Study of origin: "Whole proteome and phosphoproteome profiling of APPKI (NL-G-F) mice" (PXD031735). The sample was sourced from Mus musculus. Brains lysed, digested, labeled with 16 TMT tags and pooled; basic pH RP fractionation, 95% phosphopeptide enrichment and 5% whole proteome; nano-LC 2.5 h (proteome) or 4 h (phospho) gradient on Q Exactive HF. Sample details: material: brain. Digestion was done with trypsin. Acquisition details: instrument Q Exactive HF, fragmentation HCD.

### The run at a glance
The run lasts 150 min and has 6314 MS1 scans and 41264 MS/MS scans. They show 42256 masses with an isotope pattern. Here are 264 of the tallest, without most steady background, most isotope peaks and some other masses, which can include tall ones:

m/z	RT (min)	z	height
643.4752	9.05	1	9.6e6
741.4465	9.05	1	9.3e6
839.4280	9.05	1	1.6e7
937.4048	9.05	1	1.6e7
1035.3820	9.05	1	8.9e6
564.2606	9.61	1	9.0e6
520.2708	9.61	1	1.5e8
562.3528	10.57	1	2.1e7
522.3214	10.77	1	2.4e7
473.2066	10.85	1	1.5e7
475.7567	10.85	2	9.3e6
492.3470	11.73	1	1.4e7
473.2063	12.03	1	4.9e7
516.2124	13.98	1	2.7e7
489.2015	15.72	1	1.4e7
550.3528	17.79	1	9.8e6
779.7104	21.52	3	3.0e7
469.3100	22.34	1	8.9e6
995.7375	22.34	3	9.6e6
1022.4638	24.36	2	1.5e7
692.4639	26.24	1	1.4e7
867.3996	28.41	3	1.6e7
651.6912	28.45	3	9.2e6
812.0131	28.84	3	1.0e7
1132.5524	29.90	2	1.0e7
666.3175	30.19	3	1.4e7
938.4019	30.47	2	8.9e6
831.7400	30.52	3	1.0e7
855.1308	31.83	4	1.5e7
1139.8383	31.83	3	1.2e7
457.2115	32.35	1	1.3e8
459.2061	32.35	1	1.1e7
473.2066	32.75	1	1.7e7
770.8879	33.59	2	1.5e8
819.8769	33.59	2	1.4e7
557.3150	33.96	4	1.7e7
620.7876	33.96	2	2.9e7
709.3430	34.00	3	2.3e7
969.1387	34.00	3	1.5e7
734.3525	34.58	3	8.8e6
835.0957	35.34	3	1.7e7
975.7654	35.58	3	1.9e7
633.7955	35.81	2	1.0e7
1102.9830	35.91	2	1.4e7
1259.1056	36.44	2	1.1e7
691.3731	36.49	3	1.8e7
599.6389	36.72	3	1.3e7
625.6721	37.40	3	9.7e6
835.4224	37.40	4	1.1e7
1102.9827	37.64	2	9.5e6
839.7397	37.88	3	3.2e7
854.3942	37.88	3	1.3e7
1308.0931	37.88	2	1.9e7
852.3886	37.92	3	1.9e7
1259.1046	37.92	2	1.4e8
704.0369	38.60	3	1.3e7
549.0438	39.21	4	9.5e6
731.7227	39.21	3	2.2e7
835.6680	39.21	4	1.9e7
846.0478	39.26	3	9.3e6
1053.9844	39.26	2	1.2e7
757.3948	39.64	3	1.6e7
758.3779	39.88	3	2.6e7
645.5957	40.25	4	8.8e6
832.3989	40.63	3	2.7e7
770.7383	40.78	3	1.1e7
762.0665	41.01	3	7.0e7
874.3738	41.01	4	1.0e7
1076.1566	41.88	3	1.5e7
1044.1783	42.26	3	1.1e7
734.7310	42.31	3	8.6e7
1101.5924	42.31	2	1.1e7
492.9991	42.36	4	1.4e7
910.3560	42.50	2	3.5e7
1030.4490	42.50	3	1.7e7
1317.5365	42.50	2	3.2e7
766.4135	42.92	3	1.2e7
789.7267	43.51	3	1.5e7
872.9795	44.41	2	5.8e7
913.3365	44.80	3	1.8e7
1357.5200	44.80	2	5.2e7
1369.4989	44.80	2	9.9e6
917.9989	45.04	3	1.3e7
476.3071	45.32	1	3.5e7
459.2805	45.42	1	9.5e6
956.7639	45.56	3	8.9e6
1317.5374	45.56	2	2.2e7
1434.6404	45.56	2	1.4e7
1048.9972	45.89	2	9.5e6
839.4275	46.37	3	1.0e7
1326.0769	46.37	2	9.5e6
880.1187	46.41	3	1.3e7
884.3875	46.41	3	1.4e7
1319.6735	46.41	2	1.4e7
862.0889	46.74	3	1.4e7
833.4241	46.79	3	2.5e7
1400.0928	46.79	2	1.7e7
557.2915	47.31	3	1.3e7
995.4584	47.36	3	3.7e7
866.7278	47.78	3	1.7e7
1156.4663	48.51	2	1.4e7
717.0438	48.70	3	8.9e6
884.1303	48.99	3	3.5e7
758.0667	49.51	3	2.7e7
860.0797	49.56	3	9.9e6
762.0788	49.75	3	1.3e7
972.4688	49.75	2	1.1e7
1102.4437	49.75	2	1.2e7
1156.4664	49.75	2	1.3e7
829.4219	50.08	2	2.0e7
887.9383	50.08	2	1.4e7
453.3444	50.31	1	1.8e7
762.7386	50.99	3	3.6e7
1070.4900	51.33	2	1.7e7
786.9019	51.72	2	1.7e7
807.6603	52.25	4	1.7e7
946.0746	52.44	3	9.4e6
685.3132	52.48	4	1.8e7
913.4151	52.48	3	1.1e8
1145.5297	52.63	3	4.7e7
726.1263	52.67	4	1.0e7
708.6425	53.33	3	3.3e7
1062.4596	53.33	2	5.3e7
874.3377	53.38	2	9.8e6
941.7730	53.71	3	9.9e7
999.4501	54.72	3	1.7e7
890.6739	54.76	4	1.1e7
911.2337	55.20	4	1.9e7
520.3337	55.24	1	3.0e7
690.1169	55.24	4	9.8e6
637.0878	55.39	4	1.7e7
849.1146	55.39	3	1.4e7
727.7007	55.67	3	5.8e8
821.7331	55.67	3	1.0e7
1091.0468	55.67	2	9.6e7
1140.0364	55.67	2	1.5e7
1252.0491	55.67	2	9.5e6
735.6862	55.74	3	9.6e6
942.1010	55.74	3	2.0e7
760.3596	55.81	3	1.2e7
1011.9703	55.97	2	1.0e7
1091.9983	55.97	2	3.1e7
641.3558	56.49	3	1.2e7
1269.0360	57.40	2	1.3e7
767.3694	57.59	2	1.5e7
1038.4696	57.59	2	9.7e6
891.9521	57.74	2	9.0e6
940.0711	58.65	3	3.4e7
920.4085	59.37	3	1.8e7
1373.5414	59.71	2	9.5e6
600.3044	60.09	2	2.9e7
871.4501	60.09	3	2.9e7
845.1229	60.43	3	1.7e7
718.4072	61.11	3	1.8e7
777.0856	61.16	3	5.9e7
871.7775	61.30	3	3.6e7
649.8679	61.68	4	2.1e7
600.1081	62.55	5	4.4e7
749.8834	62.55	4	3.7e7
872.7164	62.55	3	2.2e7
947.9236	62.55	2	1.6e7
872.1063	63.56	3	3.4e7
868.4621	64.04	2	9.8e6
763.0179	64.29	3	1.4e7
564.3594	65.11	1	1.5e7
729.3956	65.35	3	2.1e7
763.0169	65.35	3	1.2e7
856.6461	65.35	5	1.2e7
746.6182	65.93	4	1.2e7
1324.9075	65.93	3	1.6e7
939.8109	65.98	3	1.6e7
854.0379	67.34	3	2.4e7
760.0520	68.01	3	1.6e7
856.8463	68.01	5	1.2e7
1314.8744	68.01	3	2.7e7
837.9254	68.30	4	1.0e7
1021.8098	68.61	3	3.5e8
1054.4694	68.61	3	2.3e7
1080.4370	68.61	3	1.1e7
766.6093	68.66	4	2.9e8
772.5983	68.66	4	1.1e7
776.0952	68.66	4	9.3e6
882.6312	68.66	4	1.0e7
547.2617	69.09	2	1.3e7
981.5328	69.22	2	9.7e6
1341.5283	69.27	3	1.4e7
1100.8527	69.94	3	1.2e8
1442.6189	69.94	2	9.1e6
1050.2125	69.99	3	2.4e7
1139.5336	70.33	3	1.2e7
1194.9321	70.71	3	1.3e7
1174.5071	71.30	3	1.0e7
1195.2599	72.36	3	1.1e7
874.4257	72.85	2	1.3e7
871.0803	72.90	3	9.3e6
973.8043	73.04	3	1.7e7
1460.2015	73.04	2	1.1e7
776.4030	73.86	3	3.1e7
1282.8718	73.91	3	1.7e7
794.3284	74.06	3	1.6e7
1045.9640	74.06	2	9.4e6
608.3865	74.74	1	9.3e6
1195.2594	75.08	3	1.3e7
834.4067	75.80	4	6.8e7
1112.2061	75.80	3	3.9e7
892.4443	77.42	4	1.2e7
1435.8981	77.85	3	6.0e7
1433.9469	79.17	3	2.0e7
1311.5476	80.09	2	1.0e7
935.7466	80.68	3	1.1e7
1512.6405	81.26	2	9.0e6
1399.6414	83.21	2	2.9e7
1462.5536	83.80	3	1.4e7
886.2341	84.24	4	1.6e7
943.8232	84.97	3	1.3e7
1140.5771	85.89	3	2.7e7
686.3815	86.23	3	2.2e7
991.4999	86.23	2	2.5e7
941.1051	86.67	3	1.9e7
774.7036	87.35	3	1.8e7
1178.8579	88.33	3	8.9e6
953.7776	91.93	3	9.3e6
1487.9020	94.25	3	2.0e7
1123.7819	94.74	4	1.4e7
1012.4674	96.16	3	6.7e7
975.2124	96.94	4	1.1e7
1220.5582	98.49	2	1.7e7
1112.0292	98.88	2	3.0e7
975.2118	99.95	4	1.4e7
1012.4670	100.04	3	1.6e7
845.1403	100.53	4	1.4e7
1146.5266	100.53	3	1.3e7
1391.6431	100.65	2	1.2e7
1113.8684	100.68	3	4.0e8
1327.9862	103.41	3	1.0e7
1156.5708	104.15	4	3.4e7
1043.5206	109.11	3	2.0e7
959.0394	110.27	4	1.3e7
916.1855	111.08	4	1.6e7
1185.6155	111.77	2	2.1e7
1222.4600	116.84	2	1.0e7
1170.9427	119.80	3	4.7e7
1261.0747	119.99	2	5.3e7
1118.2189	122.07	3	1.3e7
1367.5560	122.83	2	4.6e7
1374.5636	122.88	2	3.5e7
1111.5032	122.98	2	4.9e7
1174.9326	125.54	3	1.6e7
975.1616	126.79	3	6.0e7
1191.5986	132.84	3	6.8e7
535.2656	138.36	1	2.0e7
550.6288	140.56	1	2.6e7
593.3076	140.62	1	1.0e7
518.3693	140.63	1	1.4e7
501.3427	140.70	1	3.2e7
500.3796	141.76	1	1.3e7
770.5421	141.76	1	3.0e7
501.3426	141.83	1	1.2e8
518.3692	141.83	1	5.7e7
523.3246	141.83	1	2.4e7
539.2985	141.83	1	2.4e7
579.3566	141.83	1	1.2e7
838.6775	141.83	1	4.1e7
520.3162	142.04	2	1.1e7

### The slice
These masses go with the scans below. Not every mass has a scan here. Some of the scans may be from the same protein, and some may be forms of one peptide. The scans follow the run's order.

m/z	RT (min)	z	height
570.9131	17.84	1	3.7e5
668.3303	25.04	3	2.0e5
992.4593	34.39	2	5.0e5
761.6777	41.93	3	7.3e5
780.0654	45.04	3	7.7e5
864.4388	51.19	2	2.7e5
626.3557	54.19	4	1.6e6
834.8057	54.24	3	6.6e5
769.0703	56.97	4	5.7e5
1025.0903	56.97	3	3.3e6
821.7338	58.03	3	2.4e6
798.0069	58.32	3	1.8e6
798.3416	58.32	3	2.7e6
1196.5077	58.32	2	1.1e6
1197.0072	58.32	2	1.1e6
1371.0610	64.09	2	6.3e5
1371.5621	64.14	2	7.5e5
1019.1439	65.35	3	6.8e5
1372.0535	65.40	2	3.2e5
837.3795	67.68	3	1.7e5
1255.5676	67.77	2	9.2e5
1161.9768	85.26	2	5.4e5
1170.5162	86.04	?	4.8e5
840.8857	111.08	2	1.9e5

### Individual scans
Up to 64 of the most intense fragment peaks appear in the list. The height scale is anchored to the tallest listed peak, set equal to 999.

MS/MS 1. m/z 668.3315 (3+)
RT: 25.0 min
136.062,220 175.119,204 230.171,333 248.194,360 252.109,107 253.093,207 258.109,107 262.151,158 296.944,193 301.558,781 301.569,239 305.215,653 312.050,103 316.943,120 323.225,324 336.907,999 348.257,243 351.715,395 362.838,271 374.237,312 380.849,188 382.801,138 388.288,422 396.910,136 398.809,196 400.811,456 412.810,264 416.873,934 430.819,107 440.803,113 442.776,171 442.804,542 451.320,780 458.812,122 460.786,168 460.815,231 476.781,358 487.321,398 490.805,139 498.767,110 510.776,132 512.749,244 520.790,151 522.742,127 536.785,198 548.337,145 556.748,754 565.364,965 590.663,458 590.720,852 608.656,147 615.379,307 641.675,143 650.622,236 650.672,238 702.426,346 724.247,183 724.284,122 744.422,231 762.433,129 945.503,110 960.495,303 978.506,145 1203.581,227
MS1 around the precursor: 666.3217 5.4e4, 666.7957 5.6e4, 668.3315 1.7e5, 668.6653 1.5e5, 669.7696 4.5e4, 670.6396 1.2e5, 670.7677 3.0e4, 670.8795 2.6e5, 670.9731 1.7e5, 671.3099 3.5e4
Candidates, best first:
- (+304.21)-S(+79.97)LQETDQDHNK(+304.21), probability 99%
Fragment ions: 565.364 [y2], 451.320 [y1], 305.215 [intact tag], 487.321 [b2-H3PO4], 351.715 [y3++], 702.426 [y3], 615.379 [b3-H3PO4], 960.495 [b6-H3PO4], 744.422 [b4-H3PO4], 1203.581 [b8-H3PO4], 548.337 [y2-NH3], 945.503 [y5]

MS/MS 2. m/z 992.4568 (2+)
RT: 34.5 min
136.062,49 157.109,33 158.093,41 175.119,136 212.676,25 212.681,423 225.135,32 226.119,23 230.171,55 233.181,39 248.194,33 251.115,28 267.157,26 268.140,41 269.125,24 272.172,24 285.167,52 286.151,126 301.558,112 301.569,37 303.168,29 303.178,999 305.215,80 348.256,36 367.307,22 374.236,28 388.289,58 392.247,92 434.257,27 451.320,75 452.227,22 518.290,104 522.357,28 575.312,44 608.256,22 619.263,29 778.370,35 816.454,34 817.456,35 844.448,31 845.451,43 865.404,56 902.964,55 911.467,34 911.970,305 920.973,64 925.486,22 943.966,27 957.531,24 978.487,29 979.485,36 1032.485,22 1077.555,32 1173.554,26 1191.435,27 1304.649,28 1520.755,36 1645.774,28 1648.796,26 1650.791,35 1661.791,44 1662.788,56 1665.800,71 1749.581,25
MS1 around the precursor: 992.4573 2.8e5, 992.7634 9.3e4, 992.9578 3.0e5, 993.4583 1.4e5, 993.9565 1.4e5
Candidates, best first:
- (+304.21)-SGS(+79.97)GM(+15.99)SVISSSSVDQR, probability 90%
Fragment ions: 303.178 [y2], 175.119 [y1], 286.151 [y2-NH3], 518.290 [b3-H3PO4], 392.247 [b1], 305.215 [intact tag], 865.404 [y8], 285.167 [y2-H2O], 575.312 [b4-H3PO4], 158.093 [y1-NH3], 979.485 [y9 M+1], 778.370 [y7], 157.109 [y1-H2O], 1077.555 [y10], 978.487 [y9], 1304.649 [y13-CH4SO]

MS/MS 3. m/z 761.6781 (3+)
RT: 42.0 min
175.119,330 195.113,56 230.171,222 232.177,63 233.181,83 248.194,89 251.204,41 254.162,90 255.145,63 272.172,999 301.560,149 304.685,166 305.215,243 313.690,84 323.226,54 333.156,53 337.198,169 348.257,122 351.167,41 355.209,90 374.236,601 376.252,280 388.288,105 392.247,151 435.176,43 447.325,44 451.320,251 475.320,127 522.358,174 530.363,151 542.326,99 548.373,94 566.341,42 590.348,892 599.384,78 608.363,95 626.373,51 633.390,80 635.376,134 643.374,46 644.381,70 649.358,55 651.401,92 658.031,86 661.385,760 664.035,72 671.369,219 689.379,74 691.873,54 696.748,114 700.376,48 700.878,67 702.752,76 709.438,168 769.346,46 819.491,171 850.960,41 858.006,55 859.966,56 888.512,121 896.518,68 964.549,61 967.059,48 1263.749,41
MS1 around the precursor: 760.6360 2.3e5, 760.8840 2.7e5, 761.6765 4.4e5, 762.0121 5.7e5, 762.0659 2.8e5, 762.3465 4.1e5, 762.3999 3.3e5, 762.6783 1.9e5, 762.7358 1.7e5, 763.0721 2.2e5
Candidates, best first:
- (+304.21)-AVDAPPSSVTS(+79.97)T(+79.97)PRT(+79.97)PR, probability 20%
- (+304.21)-AVDAPPSS(+79.97)VTST(+79.97)PRT(+79.97)PR, probability 20%
- (+304.21)-AVDAPPS(+79.97)SVTST(+79.97)PRT(+79.97)PR, probability 20%
- (+304.21)-AVDAPPSSVT(+79.97)ST(+79.97)PRT(+79.97)PR, probability 15%
Fragment ions for the first candidate: 272.172 [y2], 590.348 [b3], 661.385 [b4], 175.119 [y1], 376.252 [b1], 305.215 [intact tag], 304.685 [y5-H3PO4++], 475.320 [b2], 348.257 [a1], 608.363 [y5-H3PO4], 355.209 [y3-H3PO4], 254.162 [y2-H2O], 633.390 [a4], 255.145 [y2-NH3], 195.113 [PP internal], 643.374 [b4-H2O], 447.325 [a2], 435.176 [y3-H2O]

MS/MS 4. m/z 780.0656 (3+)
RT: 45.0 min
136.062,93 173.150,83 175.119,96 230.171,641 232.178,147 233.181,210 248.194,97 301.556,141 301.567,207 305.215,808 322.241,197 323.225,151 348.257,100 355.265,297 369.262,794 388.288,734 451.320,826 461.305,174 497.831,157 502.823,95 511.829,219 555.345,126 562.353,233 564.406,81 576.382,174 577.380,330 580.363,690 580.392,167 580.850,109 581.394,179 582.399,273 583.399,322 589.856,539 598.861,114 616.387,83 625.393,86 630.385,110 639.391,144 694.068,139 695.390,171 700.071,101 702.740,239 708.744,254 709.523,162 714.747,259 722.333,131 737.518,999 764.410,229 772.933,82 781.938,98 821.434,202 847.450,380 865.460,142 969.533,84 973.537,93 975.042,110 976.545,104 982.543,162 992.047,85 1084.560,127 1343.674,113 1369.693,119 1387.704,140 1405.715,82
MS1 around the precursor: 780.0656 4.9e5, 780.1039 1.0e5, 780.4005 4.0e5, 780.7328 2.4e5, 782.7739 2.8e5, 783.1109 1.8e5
Candidates, best first:
- (+304.21)-K(+304.21)PSTSS(+79.97)VTS(+79.97)DEK(+304.21), probability 90%
Fragment ions: 737.518 [b1], 451.320 [y1], 305.215 [intact tag], 369.262 [b1++], 580.363 [y2], 589.856 [b6-H3PO4++], 562.353 [y2-H2O], 764.410 [y4-H3PO4], 511.829 [b4++], 461.305 [b3++], 695.390 [y3], 709.523 [a1], 639.391 [b7-H3PO4++], 865.460 [y5-H3PO4], 555.345 [b5++], 502.823 [b4-H2O++]

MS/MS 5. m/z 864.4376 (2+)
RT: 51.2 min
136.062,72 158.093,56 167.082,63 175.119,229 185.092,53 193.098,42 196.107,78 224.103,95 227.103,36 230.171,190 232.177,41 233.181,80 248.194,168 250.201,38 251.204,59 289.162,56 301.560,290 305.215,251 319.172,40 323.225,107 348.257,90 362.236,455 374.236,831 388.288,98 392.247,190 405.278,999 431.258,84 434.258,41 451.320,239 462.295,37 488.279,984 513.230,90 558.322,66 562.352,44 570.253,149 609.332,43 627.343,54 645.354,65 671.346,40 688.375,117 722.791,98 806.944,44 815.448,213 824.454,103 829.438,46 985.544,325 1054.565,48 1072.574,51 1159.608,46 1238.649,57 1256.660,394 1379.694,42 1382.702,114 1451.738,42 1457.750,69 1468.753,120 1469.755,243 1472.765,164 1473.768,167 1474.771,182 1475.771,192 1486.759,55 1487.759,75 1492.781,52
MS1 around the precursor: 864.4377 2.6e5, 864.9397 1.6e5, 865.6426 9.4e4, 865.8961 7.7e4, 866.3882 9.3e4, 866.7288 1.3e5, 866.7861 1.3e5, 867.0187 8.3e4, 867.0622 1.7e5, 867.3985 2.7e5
Candidates, best first:
- (+304.21)-S(+79.97)PSSPSLGSLQQR, probability 99%
Fragment ions: 1256.660 [y12], 985.544 [y9], 305.215 [intact tag], 175.119 [y1], 815.448 [precursor-H3PO4++], 688.375 [y6], 558.322 [b3-H3PO4], 645.354 [b4-H3PO4], 1238.649 [y12-H2O], 158.093 [y1-NH3], 1072.574 [y10], 1054.565 [y10-H2O], 829.438 [b6-H3PO4], 1159.608 [y11], 671.346 [y6-NH3]

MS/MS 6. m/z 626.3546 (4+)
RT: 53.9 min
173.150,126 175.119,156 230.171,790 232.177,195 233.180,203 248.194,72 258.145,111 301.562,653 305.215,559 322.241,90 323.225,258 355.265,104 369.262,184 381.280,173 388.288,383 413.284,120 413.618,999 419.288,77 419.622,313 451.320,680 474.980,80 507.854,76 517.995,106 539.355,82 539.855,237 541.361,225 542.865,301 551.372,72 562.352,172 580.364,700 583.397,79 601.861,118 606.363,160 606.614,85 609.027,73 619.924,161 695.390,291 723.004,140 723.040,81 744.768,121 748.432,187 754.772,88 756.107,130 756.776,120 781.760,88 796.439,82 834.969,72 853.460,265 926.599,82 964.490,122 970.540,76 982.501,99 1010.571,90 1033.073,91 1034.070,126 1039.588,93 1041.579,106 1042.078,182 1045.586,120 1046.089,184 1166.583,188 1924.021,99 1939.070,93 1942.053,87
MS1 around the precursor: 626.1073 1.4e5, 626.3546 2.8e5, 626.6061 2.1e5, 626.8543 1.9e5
Candidates, best first:
- (+304.21)-K(+304.21)K(+304.21)S(+79.97)PSEGTDEK(+304.21), probability 99%
Fragment ions: 580.364 [y2], 451.320 [y1], 305.215 [intact tag], 695.390 [y3], 853.460 [y5], 1166.583 [y8], 369.262 [b1++], 562.352 [y2-H2O], 619.924 [b3-H3PO4++], 964.490 [y6-H2O], 601.861 [precursor-H3PO4++++], 982.501 [y6], 796.439 [y4]

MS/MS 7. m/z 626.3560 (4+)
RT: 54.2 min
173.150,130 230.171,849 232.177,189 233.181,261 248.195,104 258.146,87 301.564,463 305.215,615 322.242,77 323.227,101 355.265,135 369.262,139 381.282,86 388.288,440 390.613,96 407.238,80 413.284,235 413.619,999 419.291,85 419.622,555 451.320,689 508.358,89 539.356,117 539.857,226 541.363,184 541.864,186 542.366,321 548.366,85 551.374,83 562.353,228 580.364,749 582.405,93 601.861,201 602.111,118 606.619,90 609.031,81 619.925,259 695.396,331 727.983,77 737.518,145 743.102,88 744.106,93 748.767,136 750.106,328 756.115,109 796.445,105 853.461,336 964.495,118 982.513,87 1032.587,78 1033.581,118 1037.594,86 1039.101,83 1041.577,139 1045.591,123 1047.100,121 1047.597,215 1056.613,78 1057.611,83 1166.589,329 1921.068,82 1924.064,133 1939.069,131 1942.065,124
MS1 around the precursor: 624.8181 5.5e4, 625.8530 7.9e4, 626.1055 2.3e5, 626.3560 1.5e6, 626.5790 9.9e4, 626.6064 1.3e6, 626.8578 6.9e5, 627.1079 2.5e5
The same precursor as scan 6 and at about the same time. The peaks in common include scan 6's b1++, y1, y2, y3, y4, y5, y6 and y8.
Candidates, best first:
- (+304.21)-K(+304.21)K(+304.21)S(+79.97)PSEGTDEK(+304.21), probability 99%
Fragment ions: 580.364 [y2], 451.320 [y1], 305.215 [intact tag], 853.461 [y5], 695.396 [y3], 1166.589 [y8], 619.925 [b3-H3PO4++], 562.353 [y2-H2O], 601.861 [precursor-H3PO4++++], 737.518 [b1], 369.262 [b1++], 602.111 [precursor-H3PO4++++ M+1], 964.495 [y6-H2O], 796.445 [y4], 390.613 [b2+++], 982.513 [y6]

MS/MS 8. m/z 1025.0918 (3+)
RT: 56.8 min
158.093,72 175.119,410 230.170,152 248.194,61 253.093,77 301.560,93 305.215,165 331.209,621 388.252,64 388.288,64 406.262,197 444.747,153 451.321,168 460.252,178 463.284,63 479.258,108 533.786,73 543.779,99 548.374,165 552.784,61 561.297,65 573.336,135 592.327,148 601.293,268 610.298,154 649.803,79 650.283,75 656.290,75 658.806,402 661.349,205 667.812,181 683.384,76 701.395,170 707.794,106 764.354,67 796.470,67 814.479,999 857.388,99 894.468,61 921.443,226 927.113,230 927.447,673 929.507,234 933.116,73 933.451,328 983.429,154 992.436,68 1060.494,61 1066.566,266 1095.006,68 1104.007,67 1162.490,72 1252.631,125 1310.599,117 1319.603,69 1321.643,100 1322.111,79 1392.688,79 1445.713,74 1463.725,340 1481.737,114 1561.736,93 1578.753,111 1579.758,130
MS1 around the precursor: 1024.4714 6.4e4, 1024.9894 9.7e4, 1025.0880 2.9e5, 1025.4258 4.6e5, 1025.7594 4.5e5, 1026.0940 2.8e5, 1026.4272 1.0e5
Candidates, best first:
- (+304.21)-TGES(+79.97)ARS(+79.97)EDDAAS(+79.97)GEHDIQIEGVR, probability 90%
Fragment ions: 814.479 [y7], 331.209 [y3], 175.119 [y1], 1463.725 [y14-H3PO4], 1066.566 [y9], 929.507 [y8], 661.349 [b4-H3PO4], 406.262 [b1], 460.252 [y4], 701.395 [y6], 305.215 [intact tag], 444.747 [b6-H3PO4++], 592.327 [b3], 573.336 [y5], 1579.758 [y15-H3PO4 M+1], 1252.631 [y11], 1578.753 [y15-H3PO4], 707.794 [b10-H3PO4++], 1321.643 [y12-H3PO4], 1392.688 [y13-H3PO4], 253.093 [HD internal], 683.384 [y6-H2O], 650.283 [b9-H3PO4++], 533.786 [y9++], 158.093 [y1-NH3], 992.436 [precursor-H3PO4+++], 796.470 [y7-H2O], 463.284 [b2]

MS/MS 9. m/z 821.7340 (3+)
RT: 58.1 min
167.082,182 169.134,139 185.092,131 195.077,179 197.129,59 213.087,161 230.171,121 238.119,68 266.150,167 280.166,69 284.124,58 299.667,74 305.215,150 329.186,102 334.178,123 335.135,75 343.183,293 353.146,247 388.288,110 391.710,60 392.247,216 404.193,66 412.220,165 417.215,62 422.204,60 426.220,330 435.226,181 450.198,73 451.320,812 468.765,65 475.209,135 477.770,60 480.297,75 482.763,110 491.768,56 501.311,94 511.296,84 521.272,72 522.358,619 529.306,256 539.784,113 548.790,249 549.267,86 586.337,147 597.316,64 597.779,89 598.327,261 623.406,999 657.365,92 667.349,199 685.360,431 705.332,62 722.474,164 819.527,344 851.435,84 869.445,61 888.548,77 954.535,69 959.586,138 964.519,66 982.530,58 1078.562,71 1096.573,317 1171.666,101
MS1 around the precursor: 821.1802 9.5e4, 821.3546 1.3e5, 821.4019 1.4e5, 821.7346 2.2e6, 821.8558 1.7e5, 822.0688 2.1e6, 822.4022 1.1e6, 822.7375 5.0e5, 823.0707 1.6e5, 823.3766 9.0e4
Candidates, best first:
- (+304.21)-SHS(+79.97)SPSLNPDAS(+79.97)PVTAK(+304.21), probability 75%
- (+304.21)-SHSS(+79.97)PSLNPDAS(+79.97)PVTAK(+304.21), probability 25%
Fragment ions for the first candidate: 623.406 [y3], 451.320 [y1], 522.358 [y2], 685.360 [b4-H3PO4], 819.527 [y5], 1096.573 [b8-H3PO4], 343.183 [b4-H3PO4++], 598.327 [b3-H3PO4], 529.306 [b2], 548.790 [b8-H3PO4++], 392.247 [b1], 167.082 [SP-H2O internal], 435.226 [b6-H3PO4++], 412.220 [PSLN internal], 722.474 [y4], 213.087 [PD internal], 305.215 [intact tag], 586.337 [y9-H3PO4++], 169.134 [PV-CO internal], 959.586 [y7-H3PO4], 475.209 [b6-H2O++], 185.092 [SP internal], 1171.666 [y9-H3PO4], 501.311 [a2], 597.779 [b8++], 511.296 [b2-H2O], 888.548 [y6-H3PO4], 480.297 [y7-H3PO4++], 299.667 [b3-H3PO4++], 597.316 [b9-H3PO4++], 869.445 [b6-H3PO4], 391.710 [b5-H3PO4++], 197.129 [PV internal], 982.530 [b7-H3PO4], 284.124 [PDA internal], 491.768 [b7-H3PO4++]

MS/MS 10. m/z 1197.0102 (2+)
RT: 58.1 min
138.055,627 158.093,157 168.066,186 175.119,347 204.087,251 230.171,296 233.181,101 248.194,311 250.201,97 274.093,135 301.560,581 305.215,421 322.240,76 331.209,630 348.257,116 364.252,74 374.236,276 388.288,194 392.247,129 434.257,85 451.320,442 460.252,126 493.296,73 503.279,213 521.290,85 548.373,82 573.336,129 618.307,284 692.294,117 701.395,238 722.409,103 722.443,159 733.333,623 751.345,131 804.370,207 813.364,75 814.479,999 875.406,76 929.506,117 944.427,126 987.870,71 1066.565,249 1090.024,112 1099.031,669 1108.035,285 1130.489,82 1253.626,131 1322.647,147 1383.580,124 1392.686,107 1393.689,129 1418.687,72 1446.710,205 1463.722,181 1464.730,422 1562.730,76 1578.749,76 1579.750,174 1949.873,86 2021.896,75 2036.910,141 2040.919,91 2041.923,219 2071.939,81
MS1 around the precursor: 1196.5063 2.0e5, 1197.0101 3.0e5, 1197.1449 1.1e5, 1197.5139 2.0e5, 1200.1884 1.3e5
Candidates, best first:
- (+304.21)-S(+79.97)EDDAAS(+79.97)GEHDIQIEGVR at M+1, probability 99%
Fragment ions: 814.479 [y7], 331.209 [y3], 733.333 [b4-H3PO4], 1464.730 [y14-H3PO4 M+1], 305.215 [intact tag], 175.119 [y1], 618.307 [b3-H3PO4], 1066.565 [y9], 701.395 [y6], 503.279 [b2-H3PO4], 804.370 [b5-H3PO4], 1463.722 [y14-H3PO4], 1579.750 [y15-H3PO4 M+1], 158.093 [y1-NH3], 573.336 [y5], 1393.689 [y13-H3PO4 M+1], 460.252 [y4], 929.506 [y8], 1392.686 [y13-H3PO4], 875.406 [b6-H3PO4], 1578.749 [y15-H3PO4]

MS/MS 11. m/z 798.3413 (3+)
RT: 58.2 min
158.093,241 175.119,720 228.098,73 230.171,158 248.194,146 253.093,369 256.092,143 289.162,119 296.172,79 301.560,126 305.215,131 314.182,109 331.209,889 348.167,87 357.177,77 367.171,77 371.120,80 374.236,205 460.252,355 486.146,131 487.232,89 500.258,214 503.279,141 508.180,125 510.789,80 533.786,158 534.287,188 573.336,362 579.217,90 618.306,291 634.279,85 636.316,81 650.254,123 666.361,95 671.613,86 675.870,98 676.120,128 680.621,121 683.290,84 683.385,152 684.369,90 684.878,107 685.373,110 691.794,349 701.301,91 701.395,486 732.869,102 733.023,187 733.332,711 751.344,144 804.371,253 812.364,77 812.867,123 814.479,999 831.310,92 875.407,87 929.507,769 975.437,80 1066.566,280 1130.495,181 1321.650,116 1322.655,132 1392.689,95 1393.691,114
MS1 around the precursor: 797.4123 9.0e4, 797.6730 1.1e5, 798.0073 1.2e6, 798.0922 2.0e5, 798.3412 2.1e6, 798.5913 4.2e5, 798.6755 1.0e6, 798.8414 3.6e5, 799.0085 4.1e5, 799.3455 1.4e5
Candidates, best first:
- (+304.21)-S(+79.97)EDDAAS(+79.97)GEHDIQIEGVR at M+1, probability 99%
Fragment ions: 814.479 [y7], 331.209 [y3], 929.507 [y8], 175.119 [y1], 733.332 [b4-H3PO4], 701.395 [y6], 253.093 [HD internal], 573.336 [y5], 460.252 [y4], 618.306 [b3-H3PO4], 1066.566 [y9], 804.371 [b5-H3PO4], 158.093 [y1-NH3], 534.287 [y9++ M+1], 533.786 [y9++], 683.385 [y6-H2O], 503.279 [b2-H3PO4], 1322.655 [y12-H3PO4 M+1], 305.215 [intact tag], 1321.650 [y12-H3PO4], 1393.691 [y13-H3PO4 M+1], 685.373 [y6-NH3 M+1], 314.182 [y3-NH3], 1392.689 [y13-H3PO4], 831.310 [b4], 684.369 [y6-NH3], 875.407 [b6-H3PO4], 357.177 [DIQ internal]

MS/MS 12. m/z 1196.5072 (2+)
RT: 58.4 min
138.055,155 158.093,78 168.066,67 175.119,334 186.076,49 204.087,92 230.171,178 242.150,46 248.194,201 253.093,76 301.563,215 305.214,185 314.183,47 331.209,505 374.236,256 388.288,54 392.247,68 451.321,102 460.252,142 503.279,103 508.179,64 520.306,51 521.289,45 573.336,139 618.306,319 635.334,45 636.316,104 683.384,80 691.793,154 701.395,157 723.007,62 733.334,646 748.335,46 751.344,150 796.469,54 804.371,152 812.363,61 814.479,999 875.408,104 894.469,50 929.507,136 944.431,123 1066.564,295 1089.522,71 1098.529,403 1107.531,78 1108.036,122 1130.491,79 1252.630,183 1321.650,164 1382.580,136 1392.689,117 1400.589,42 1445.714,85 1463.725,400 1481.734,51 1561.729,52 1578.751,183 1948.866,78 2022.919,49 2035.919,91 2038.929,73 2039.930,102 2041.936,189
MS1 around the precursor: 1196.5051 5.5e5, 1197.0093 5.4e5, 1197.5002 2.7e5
Against scan 8, the neutral mass is about 681.25 Da lighter. Recurring here: scan 8's y3, y4, y5, y6, y7, y8, y9 and y11.
Candidates, best first:
- (+304.21)-S(+79.97)EDDAAS(+79.97)GEHDIQIEGVR, probability 99%
Fragment ions: 814.479 [y7], 733.334 [b4-H3PO4], 331.209 [y3], 1463.725 [y14-H3PO4], 175.119 [y1], 618.306 [b3-H3PO4], 1066.564 [y9], 305.214 [intact tag], 1252.630 [y11], 1578.751 [y15-H3PO4], 1321.650 [y12-H3PO4], 701.395 [y6], 804.371 [b5-H3PO4], 460.252 [y4], 573.336 [y5], 929.507 [y8], 1392.689 [y13-H3PO4], 875.408 [b6-H3PO4], 503.279 [b2-H3PO4], 683.384 [y6-H2O], 158.093 [y1-NH3], 253.093 [HD internal], 796.469 [y7-H2O], 314.183 [y3-NH3], 242.150 [IQ internal]

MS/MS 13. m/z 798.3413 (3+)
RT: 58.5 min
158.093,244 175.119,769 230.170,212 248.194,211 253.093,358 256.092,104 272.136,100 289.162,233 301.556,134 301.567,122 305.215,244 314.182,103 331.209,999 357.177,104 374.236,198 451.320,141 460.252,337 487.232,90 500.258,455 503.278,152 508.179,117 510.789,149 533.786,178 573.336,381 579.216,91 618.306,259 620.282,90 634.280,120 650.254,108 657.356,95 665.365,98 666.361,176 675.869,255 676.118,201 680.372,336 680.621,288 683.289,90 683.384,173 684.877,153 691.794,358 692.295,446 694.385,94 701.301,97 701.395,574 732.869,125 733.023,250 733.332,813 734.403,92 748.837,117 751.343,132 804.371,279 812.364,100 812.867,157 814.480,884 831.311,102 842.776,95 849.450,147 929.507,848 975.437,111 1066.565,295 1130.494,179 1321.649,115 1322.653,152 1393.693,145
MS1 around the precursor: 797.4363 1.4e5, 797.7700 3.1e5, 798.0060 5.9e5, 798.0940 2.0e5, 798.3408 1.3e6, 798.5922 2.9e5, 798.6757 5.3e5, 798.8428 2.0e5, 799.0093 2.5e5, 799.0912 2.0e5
Candidates, best first:
- (+304.21)-S(+79.97)EDDAAS(+79.97)GEHDIQIEGVR at M+1, probability 99%
Fragment ions: 331.209 [y3], 814.480 [y7], 929.507 [y8], 733.332 [b4-H3PO4], 175.119 [y1], 701.395 [y6], 573.336 [y5], 253.093 [HD internal], 460.252 [y4], 1066.565 [y9], 804.371 [b5-H3PO4], 618.306 [b3-H3PO4], 305.215 [intact tag], 158.093 [y1-NH3], 533.786 [y9++], 683.384 [y6-H2O], 503.278 [b2-H3PO4], 1322.653 [y12-H3PO4 M+1], 1321.649 [y12-H3PO4], 357.177 [DIQ internal], 314.182 [y3-NH3], 831.311 [b4]

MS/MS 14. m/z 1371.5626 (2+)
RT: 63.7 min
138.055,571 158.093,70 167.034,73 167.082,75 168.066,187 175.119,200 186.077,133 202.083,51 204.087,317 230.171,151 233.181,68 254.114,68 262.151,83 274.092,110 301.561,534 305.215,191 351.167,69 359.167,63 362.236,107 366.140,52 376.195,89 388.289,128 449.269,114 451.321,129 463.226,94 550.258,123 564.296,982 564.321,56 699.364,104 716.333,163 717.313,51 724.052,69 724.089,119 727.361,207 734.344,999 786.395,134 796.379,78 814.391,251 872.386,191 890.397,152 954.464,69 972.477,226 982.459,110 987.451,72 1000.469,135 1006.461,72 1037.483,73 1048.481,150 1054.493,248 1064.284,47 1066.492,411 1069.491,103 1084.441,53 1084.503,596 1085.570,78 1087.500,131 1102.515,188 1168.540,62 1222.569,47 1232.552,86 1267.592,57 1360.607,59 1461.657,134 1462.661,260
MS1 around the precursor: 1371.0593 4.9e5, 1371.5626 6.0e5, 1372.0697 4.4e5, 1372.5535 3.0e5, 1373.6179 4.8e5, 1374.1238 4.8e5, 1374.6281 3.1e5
Candidates, best first:
- (+304.21)-GSDYSWSYQT(+79.97)PPSS(+79.97)PSSSNSR at M+1, probability 85%
- (+304.21)-GSDYSWSYQT(+79.97)PPS(+79.97)SPSSSNSR at M+1, probability 10%
Fragment ions for the first candidate: 734.344 [y7], 564.296 [b3], 1084.503 [y11-H3PO4], 1462.661 [b10-H3PO4 M+1], 814.391 [b5], 972.477 [a6], 727.361 [b4], 175.119 [y1], 305.215 [intact tag], 716.333 [y7-H2O], 890.397 [y9-H3PO4], 1000.469 [b6], 1461.657 [b10-H3PO4], 786.395 [a5], 1087.500 [b7], 550.258 [y5], 449.269 [b2], 982.459 [b6-H2O], 362.236 [b1], 699.364 [a4], 1069.491 [b7-H2O], 463.226 [y4], 376.195 [y3], 1232.552 [b8-H2O], 262.151 [y2], 796.379 [b5-H2O], 987.451 [y10-H3PO4], 158.093 [y1-NH3], 359.167 [y3-NH3], 1360.607 [b9-H2O], 717.313 [y7-NH3], 202.083 [SN internal]

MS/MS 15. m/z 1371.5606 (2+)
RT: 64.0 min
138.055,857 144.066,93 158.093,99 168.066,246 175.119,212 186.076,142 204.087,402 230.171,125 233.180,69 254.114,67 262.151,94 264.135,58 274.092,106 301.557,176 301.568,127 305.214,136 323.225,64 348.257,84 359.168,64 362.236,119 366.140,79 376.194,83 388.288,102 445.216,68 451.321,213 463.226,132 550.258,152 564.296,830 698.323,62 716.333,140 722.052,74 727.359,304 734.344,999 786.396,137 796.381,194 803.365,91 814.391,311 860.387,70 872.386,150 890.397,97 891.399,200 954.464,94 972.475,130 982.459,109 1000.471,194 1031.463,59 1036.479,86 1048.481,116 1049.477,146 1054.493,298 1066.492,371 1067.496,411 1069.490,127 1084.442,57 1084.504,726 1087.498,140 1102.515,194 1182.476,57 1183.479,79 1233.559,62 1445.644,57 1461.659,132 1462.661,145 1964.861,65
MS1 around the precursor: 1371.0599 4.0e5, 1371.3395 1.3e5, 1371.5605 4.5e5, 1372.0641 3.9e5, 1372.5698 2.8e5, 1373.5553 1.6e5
Candidates, best first:
- (+304.21)-GSDYSWSYQT(+79.97)PPSS(+79.97)PSSSNSR at M+1, probability 95%
Fragment ions: 734.344 [y7], 564.296 [b3], 1084.504 [y11-H3PO4], 814.391 [b5], 727.359 [b4], 175.119 [y1], 891.399 [y9-H3PO4 M+1], 1000.471 [b6], 796.381 [b5-H2O], 550.258 [y5], 1462.661 [b10-H3PO4 M+1], 716.333 [y7-H2O], 1087.498 [b7], 786.396 [a5], 305.214 [intact tag], 1461.659 [b10-H3PO4], 463.226 [y4], 972.475 [a6], 1069.490 [b7-H2O], 362.236 [b1], 982.459 [b6-H2O], 158.093 [y1-NH3], 890.397 [y9-H3PO4], 262.151 [y2], 803.365 [y8-H3PO4], 376.194 [y3], 1183.479 [y11 M+1], 445.216 [y4-H2O], 359.168 [y3-NH3], 1182.476 [y11]

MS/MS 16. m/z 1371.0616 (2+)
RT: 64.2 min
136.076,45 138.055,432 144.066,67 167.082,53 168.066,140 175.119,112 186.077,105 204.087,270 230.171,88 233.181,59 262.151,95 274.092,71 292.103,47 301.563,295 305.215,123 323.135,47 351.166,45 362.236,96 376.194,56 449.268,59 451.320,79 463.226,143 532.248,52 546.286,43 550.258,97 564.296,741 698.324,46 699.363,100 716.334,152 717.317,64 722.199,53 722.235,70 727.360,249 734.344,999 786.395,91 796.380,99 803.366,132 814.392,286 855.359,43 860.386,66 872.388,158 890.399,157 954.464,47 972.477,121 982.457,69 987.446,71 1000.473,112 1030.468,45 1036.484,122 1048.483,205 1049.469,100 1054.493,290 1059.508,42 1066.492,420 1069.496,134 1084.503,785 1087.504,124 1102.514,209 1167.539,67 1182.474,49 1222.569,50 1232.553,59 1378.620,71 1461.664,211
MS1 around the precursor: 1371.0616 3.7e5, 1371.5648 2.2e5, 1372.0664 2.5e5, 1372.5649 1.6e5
Candidates, best first:
- (+304.21)-GSDYSWSYQT(+79.97)PPSS(+79.97)PSSSNSR, probability 95%
Fragment ions: 734.344 [y7], 1084.503 [y11-H3PO4], 564.296 [b3], 814.392 [b5], 727.360 [b4], 1461.664 [b10-H3PO4], 890.399 [y9-H3PO4], 716.334 [y7-H2O], 463.226 [y4], 1069.496 [b7-H2O], 803.366 [y8-H3PO4], 1087.504 [b7], 305.215 [intact tag], 972.477 [a6], 175.119 [y1], 1000.473 [b6], 699.363 [a4], 796.380 [b5-H2O], 550.258 [y5], 362.236 [b1], 262.151 [y2], 786.395 [a5], 1378.620 [b9], 987.446 [y10-H3PO4], 982.457 [b6-H2O], 717.317 [y7-NH3], 449.268 [b2], 1232.553 [b8-H2O], 376.194 [y3], 532.248 [y5-H2O], 1182.474 [y11], 136.076 [imm. Y], 546.286 [b3-H2O], 1059.508 [a7]

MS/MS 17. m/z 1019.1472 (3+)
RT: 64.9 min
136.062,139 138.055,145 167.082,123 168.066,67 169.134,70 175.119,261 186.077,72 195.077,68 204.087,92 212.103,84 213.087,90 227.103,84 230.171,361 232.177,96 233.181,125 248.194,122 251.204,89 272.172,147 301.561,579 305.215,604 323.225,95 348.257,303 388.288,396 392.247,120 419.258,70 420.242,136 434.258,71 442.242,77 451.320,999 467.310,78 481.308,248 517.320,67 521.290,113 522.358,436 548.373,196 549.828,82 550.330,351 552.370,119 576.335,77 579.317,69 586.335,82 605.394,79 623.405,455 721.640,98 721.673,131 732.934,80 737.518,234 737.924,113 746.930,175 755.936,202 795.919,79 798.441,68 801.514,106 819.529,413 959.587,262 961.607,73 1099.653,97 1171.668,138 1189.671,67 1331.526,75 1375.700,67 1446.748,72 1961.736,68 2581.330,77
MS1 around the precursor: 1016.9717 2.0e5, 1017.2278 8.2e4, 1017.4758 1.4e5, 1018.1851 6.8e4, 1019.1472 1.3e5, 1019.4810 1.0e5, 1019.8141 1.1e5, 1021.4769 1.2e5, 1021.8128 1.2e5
Candidates, best first:
- (+304.21)-K(+304.21)SHS(+79.97)S(+79.97)PS(+79.97)LNPDAS(+79.97)PVTAK(+304.21), probability 85%
Fragment ions: 451.320 [y1], 305.215 [intact tag], 623.405 [y3], 522.358 [y2], 819.529 [y5], 959.587 [y7-H3PO4], 481.308 [b3++], 737.518 [b1], 1171.668 [y9-H3PO4], 801.514 [y5-H2O], 586.335 [y9-H3PO4++], 605.394 [y3-H2O], 961.607 [b3]

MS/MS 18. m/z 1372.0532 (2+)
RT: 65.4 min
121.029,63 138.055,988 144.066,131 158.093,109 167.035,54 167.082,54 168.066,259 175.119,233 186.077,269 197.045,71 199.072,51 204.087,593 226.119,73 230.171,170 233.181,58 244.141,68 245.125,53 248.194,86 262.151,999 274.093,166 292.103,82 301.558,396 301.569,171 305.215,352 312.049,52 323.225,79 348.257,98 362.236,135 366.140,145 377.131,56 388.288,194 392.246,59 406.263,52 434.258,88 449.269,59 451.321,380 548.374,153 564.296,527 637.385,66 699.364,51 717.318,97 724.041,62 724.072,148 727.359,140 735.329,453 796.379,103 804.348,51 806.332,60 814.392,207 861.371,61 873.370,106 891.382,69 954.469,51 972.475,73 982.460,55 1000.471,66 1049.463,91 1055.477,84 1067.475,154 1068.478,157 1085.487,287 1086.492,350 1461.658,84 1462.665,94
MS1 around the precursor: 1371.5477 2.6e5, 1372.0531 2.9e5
Candidates, best first:
- (+304.21)-GSDYSWS(+79.97)Y(+79.97)QTPPSSPSSSN(+0.98)SR at M+1, probability 90%
Fragment ions: 262.151 [y2], 564.296 [b3], 735.329 [y7], 305.215 [intact tag], 1086.492 [y11-H2O M+1], 1085.487 [y11-H2O], 175.119 [y1], 814.392 [b5], 727.359 [b4], 362.236 [b1], 158.093 [y1-NH3], 796.379 [b5-H2O], 717.318 [y7-H2O], 972.475 [a6], 891.382 [y9-H2O], 244.141 [y2-H2O], 1000.471 [b6], 449.269 [b2], 377.131 [SSSN(+0.98) internal], 982.460 [b6-H2O], 245.125 [y2-NH3], 699.364 [a4], 804.348 [y8-H2O]

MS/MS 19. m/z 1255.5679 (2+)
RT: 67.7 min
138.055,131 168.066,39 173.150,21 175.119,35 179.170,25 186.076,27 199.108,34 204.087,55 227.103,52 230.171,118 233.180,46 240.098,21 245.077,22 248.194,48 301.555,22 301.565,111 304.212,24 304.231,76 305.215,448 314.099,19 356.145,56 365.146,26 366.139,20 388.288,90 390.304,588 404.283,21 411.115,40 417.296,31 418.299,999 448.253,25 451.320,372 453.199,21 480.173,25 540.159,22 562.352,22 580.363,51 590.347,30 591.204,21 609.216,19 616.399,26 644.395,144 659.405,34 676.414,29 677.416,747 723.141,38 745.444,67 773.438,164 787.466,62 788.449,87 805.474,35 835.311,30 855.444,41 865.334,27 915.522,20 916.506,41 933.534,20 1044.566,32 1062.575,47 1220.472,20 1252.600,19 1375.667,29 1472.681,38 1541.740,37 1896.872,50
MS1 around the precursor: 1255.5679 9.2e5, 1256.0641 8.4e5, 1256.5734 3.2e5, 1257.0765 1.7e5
Candidates, best first:
- (+304.21)-LPEEPS(+79.97)S(+79.97)EDEQQPEK(+304.21), probability 99%
Fragment ions: 418.299 [b1], 677.416 [y3], 390.304 [a1], 305.215 [intact tag], 451.320 [y1], 773.438 [b4], 644.395 [b3], 788.449 [y4-NH3], 745.444 [a4], 787.466 [y4-H2O], 356.145 [PEE internal], 227.103 [PE internal], 580.363 [y2], 1062.575 [y6], 916.506 [y5-NH3], 805.474 [y4], 199.108 [PE-CO internal], 659.405 [y3-H2O], 1044.566 [y6-H2O], 1375.667 [y9-H3PO4], 616.399 [a3], 562.352 [y2-H2O], 245.077 [ED internal], 453.199 [PEEP internal], 933.534 [y5], 915.522 [y5-H2O]

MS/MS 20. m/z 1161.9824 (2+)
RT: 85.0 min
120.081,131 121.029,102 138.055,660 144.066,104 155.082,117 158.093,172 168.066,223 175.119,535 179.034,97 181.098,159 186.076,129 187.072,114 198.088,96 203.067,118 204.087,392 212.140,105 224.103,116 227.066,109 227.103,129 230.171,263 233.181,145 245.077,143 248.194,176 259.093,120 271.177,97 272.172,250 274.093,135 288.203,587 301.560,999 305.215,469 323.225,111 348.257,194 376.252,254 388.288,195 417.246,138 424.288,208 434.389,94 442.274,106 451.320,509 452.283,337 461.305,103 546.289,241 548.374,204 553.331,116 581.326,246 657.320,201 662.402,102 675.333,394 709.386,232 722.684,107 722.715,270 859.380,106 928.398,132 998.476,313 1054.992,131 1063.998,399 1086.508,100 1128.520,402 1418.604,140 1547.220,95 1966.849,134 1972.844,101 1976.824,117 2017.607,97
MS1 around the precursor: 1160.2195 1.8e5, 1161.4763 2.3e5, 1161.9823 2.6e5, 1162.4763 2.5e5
Candidates, best first:
- (+304.21)-FEQSSDS(+79.97)ISS(+79.97)DEEELR at M+1, probability 50%
- (+304.21)-FEQSSDSIS(+79.97)S(+79.97)DEEELR at M+1, probability 20%
- (+304.21)-FEQSSDS(+79.97)IS(+79.97)SDEEELR at M+1, probability 10%
Fragment ions for the first candidate: 288.203 [y2], 175.119 [y1], 305.215 [intact tag], 675.333 [y5], 452.283 [b1], 998.476 [b6], 581.326 [b2], 546.289 [y4], 709.386 [b3], 424.288 [a1], 657.320 [y5-H2O], 158.093 [y1-NH3], 417.246 [y3], 120.081 [imm. F], 553.331 [a2], 859.380 [y7-H3PO4], 271.177 [y2-NH3]

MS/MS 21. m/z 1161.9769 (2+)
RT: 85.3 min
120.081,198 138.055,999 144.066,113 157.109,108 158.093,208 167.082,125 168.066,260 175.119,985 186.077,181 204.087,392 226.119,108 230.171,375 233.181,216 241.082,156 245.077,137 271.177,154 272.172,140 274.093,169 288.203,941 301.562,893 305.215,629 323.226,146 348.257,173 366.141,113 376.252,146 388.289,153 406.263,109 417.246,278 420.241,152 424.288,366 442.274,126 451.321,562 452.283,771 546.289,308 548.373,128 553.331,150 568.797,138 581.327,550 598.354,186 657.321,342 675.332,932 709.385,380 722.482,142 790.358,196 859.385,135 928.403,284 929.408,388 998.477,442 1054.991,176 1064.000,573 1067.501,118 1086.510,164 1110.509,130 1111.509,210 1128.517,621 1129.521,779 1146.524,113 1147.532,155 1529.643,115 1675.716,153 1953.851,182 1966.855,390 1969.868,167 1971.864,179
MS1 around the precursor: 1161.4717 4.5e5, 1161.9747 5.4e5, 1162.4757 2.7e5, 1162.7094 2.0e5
Candidates, best first:
- (+304.21)-FEQSSDS(+79.97)ISS(+79.97)DEEELR at M+1, probability 40%
- (+304.21)-FEQSSDSIS(+79.97)S(+79.97)DEEELR at M+1, probability 30%
- (+304.21)-FEQSS(+79.97)DSISS(+79.97)DEEELR at M+1, probability 10%
- (+304.21)-FEQSSDS(+79.97)IS(+79.97)SDEEELR at M+1, probability 5%
Fragment ions for the first candidate: 175.119 [y1], 288.203 [y2], 675.332 [y5], 452.283 [b1], 305.215 [intact tag], 581.327 [b2], 998.477 [b6], 709.385 [b3], 424.288 [a1], 657.321 [y5-H2O], 546.289 [y4], 417.246 [y3], 158.093 [y1-NH3], 120.081 [imm. F], 790.358 [y6], 271.177 [y2-NH3], 553.331 [a2], 859.385 [y7-H3PO4], 1067.501 [b7-H3PO4], 157.109 [y1-H2O]

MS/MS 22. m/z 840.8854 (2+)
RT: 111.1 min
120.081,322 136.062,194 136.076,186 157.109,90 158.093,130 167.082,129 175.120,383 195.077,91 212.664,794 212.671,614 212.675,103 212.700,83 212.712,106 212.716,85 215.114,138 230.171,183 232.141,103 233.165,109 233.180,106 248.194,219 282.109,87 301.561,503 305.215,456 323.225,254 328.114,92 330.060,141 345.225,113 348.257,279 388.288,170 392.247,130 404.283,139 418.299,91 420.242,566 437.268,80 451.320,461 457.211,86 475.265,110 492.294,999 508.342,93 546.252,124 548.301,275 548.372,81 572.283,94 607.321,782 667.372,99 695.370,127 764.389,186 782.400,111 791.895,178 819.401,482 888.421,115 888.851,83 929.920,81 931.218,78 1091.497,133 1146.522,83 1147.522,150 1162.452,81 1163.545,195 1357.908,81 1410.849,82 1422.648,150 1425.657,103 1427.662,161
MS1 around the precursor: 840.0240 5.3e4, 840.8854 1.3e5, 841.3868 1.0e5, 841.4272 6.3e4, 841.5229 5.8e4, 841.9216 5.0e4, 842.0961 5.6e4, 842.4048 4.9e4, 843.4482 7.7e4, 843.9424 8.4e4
Candidates, best first:
- (+304.21)-DQFS(+79.97)PDDFLGR, probability 99%
Fragment ions: 492.294 [y4], 607.321 [y5], 420.242 [b1], 819.401 [y7], 305.215 [intact tag], 175.120 [y1], 120.081 [imm. F], 548.301 [b2], 1163.545 [y10-H3PO4], 764.389 [b4-H3PO4], 791.895 [precursor-H3PO4++], 215.114 [y2-NH3], 1091.497 [b7-H3PO4], 158.093 [y1-NH3], 392.247 [a1], 695.370 [b3], 888.421 [y8-H3PO4], 345.225 [y3], 475.265 [y4-NH3], 232.141 [y2], 667.372 [a3], 328.114 [PDD internal], 157.109 [y1-H2O]

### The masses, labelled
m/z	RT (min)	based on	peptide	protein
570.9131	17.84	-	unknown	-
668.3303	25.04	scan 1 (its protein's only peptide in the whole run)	(+304.21)-S(+79.97)LQETDQDHNK(+304.21)	Usp45 (rests on one peptide)
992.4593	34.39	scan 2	(+304.21)-SGS(+79.97)GM(+15.99)SVISSSSVDQR	Itsn1
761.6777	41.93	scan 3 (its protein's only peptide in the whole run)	(+304.21)-AVDAPPSSVTS(+79.97)T(+79.97)PRT(+79.97)PR (only a guess)	Clip3, if the peptide is right (rests on one peptide)
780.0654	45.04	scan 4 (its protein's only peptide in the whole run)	(+304.21)-K(+304.21)PSTSS(+79.97)VTS(+79.97)DEK(+304.21)	Gab2 (rests on one peptide)
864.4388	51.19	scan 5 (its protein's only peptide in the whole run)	(+304.21)-S(+79.97)PSSPSLGSLQQR	Clip3 (rests on one peptide)
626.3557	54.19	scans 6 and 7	(+304.21)-K(+304.21)K(+304.21)S(+79.97)PSEGTDEK(+304.21)	Psd3
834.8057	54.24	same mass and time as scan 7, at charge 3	(+304.21)-K(+304.21)K(+304.21)S(+79.97)PSEGTDEK(+304.21)	Psd3
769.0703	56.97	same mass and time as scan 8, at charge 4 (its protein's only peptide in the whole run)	(+304.21)-TGES(+79.97)ARS(+79.97)EDDAAS(+79.97)GEHDIQIEGVR	Svop (rests on one peptide)
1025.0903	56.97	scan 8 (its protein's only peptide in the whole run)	(+304.21)-TGES(+79.97)ARS(+79.97)EDDAAS(+79.97)GEHDIQIEGVR	Svop (rests on one peptide)
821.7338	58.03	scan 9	(+304.21)-SHS(+79.97)SPSLNPDAS(+79.97)PVTAK(+304.21) (site uncertain)	Psd3
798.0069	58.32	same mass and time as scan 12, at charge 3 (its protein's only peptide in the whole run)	(+304.21)-S(+79.97)EDDAAS(+79.97)GEHDIQIEGVR	Svop (rests on one peptide)
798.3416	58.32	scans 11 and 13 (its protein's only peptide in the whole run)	(+304.21)-S(+79.97)EDDAAS(+79.97)GEHDIQIEGVR at M+1	Svop (rests on one peptide)
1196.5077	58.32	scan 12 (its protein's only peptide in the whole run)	(+304.21)-S(+79.97)EDDAAS(+79.97)GEHDIQIEGVR	Svop (rests on one peptide)
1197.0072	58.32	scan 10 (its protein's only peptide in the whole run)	(+304.21)-S(+79.97)EDDAAS(+79.97)GEHDIQIEGVR at M+1	Svop (rests on one peptide)
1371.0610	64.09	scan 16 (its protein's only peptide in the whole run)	(+304.21)-GSDYSWSYQT(+79.97)PPSS(+79.97)PSSSNSR	Mtss2 (rests on one peptide)
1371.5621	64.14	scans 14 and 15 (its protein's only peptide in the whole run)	(+304.21)-GSDYSWSYQT(+79.97)PPSS(+79.97)PSSSNSR at M+1	Mtss2 (rests on one peptide)
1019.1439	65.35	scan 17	(+304.21)-K(+304.21)SHS(+79.97)S(+79.97)PS(+79.97)LNPDAS(+79.97)PVTAK(+304.21)	Psd3
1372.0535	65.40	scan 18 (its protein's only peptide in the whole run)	(+304.21)-GSDYSWS(+79.97)Y(+79.97)QTPPSSPSSSN(+0.98)SR at M+1	Mtss2 (rests on one peptide)
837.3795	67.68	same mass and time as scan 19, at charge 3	(+304.21)-LPEEPS(+79.97)S(+79.97)EDEQQPEK(+304.21)	Itsn1
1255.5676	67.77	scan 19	(+304.21)-LPEEPS(+79.97)S(+79.97)EDEQQPEK(+304.21)	Itsn1
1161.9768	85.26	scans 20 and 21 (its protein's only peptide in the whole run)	(+304.21)-FEQSSDS(+79.97)ISS(+79.97)DEEELR at M+1 (site uncertain)	Rundc3b (rests on one peptide)
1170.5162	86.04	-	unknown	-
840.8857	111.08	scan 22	(+304.21)-DQFS(+79.97)PDDFLGR	Itsn1 (or a close relative)

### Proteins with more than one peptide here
- Scans 2, 19 and 22: 3 peptides of Intersectin-1 (Itsn1, Q9Z0R4). These scans cover residues 313-343 and 1660-1670 of its 1714 residues. 1 of the peptides could also come from a close relative.
- Scans 6, 7, 9 and 17: 3 peptides of PH and SEC7 domain-containing protein 3 (Psd3, Q2PFD7). These scans cover residues 735-745 and 997-1014 of its 1037 residues.
- Scans 8, 10, 11, 12 and 13: 2 peptides of Synaptic vesicle 2-related protein (Svop, Q8BFT9). These scans cover residues 19-42 of its 548 residues.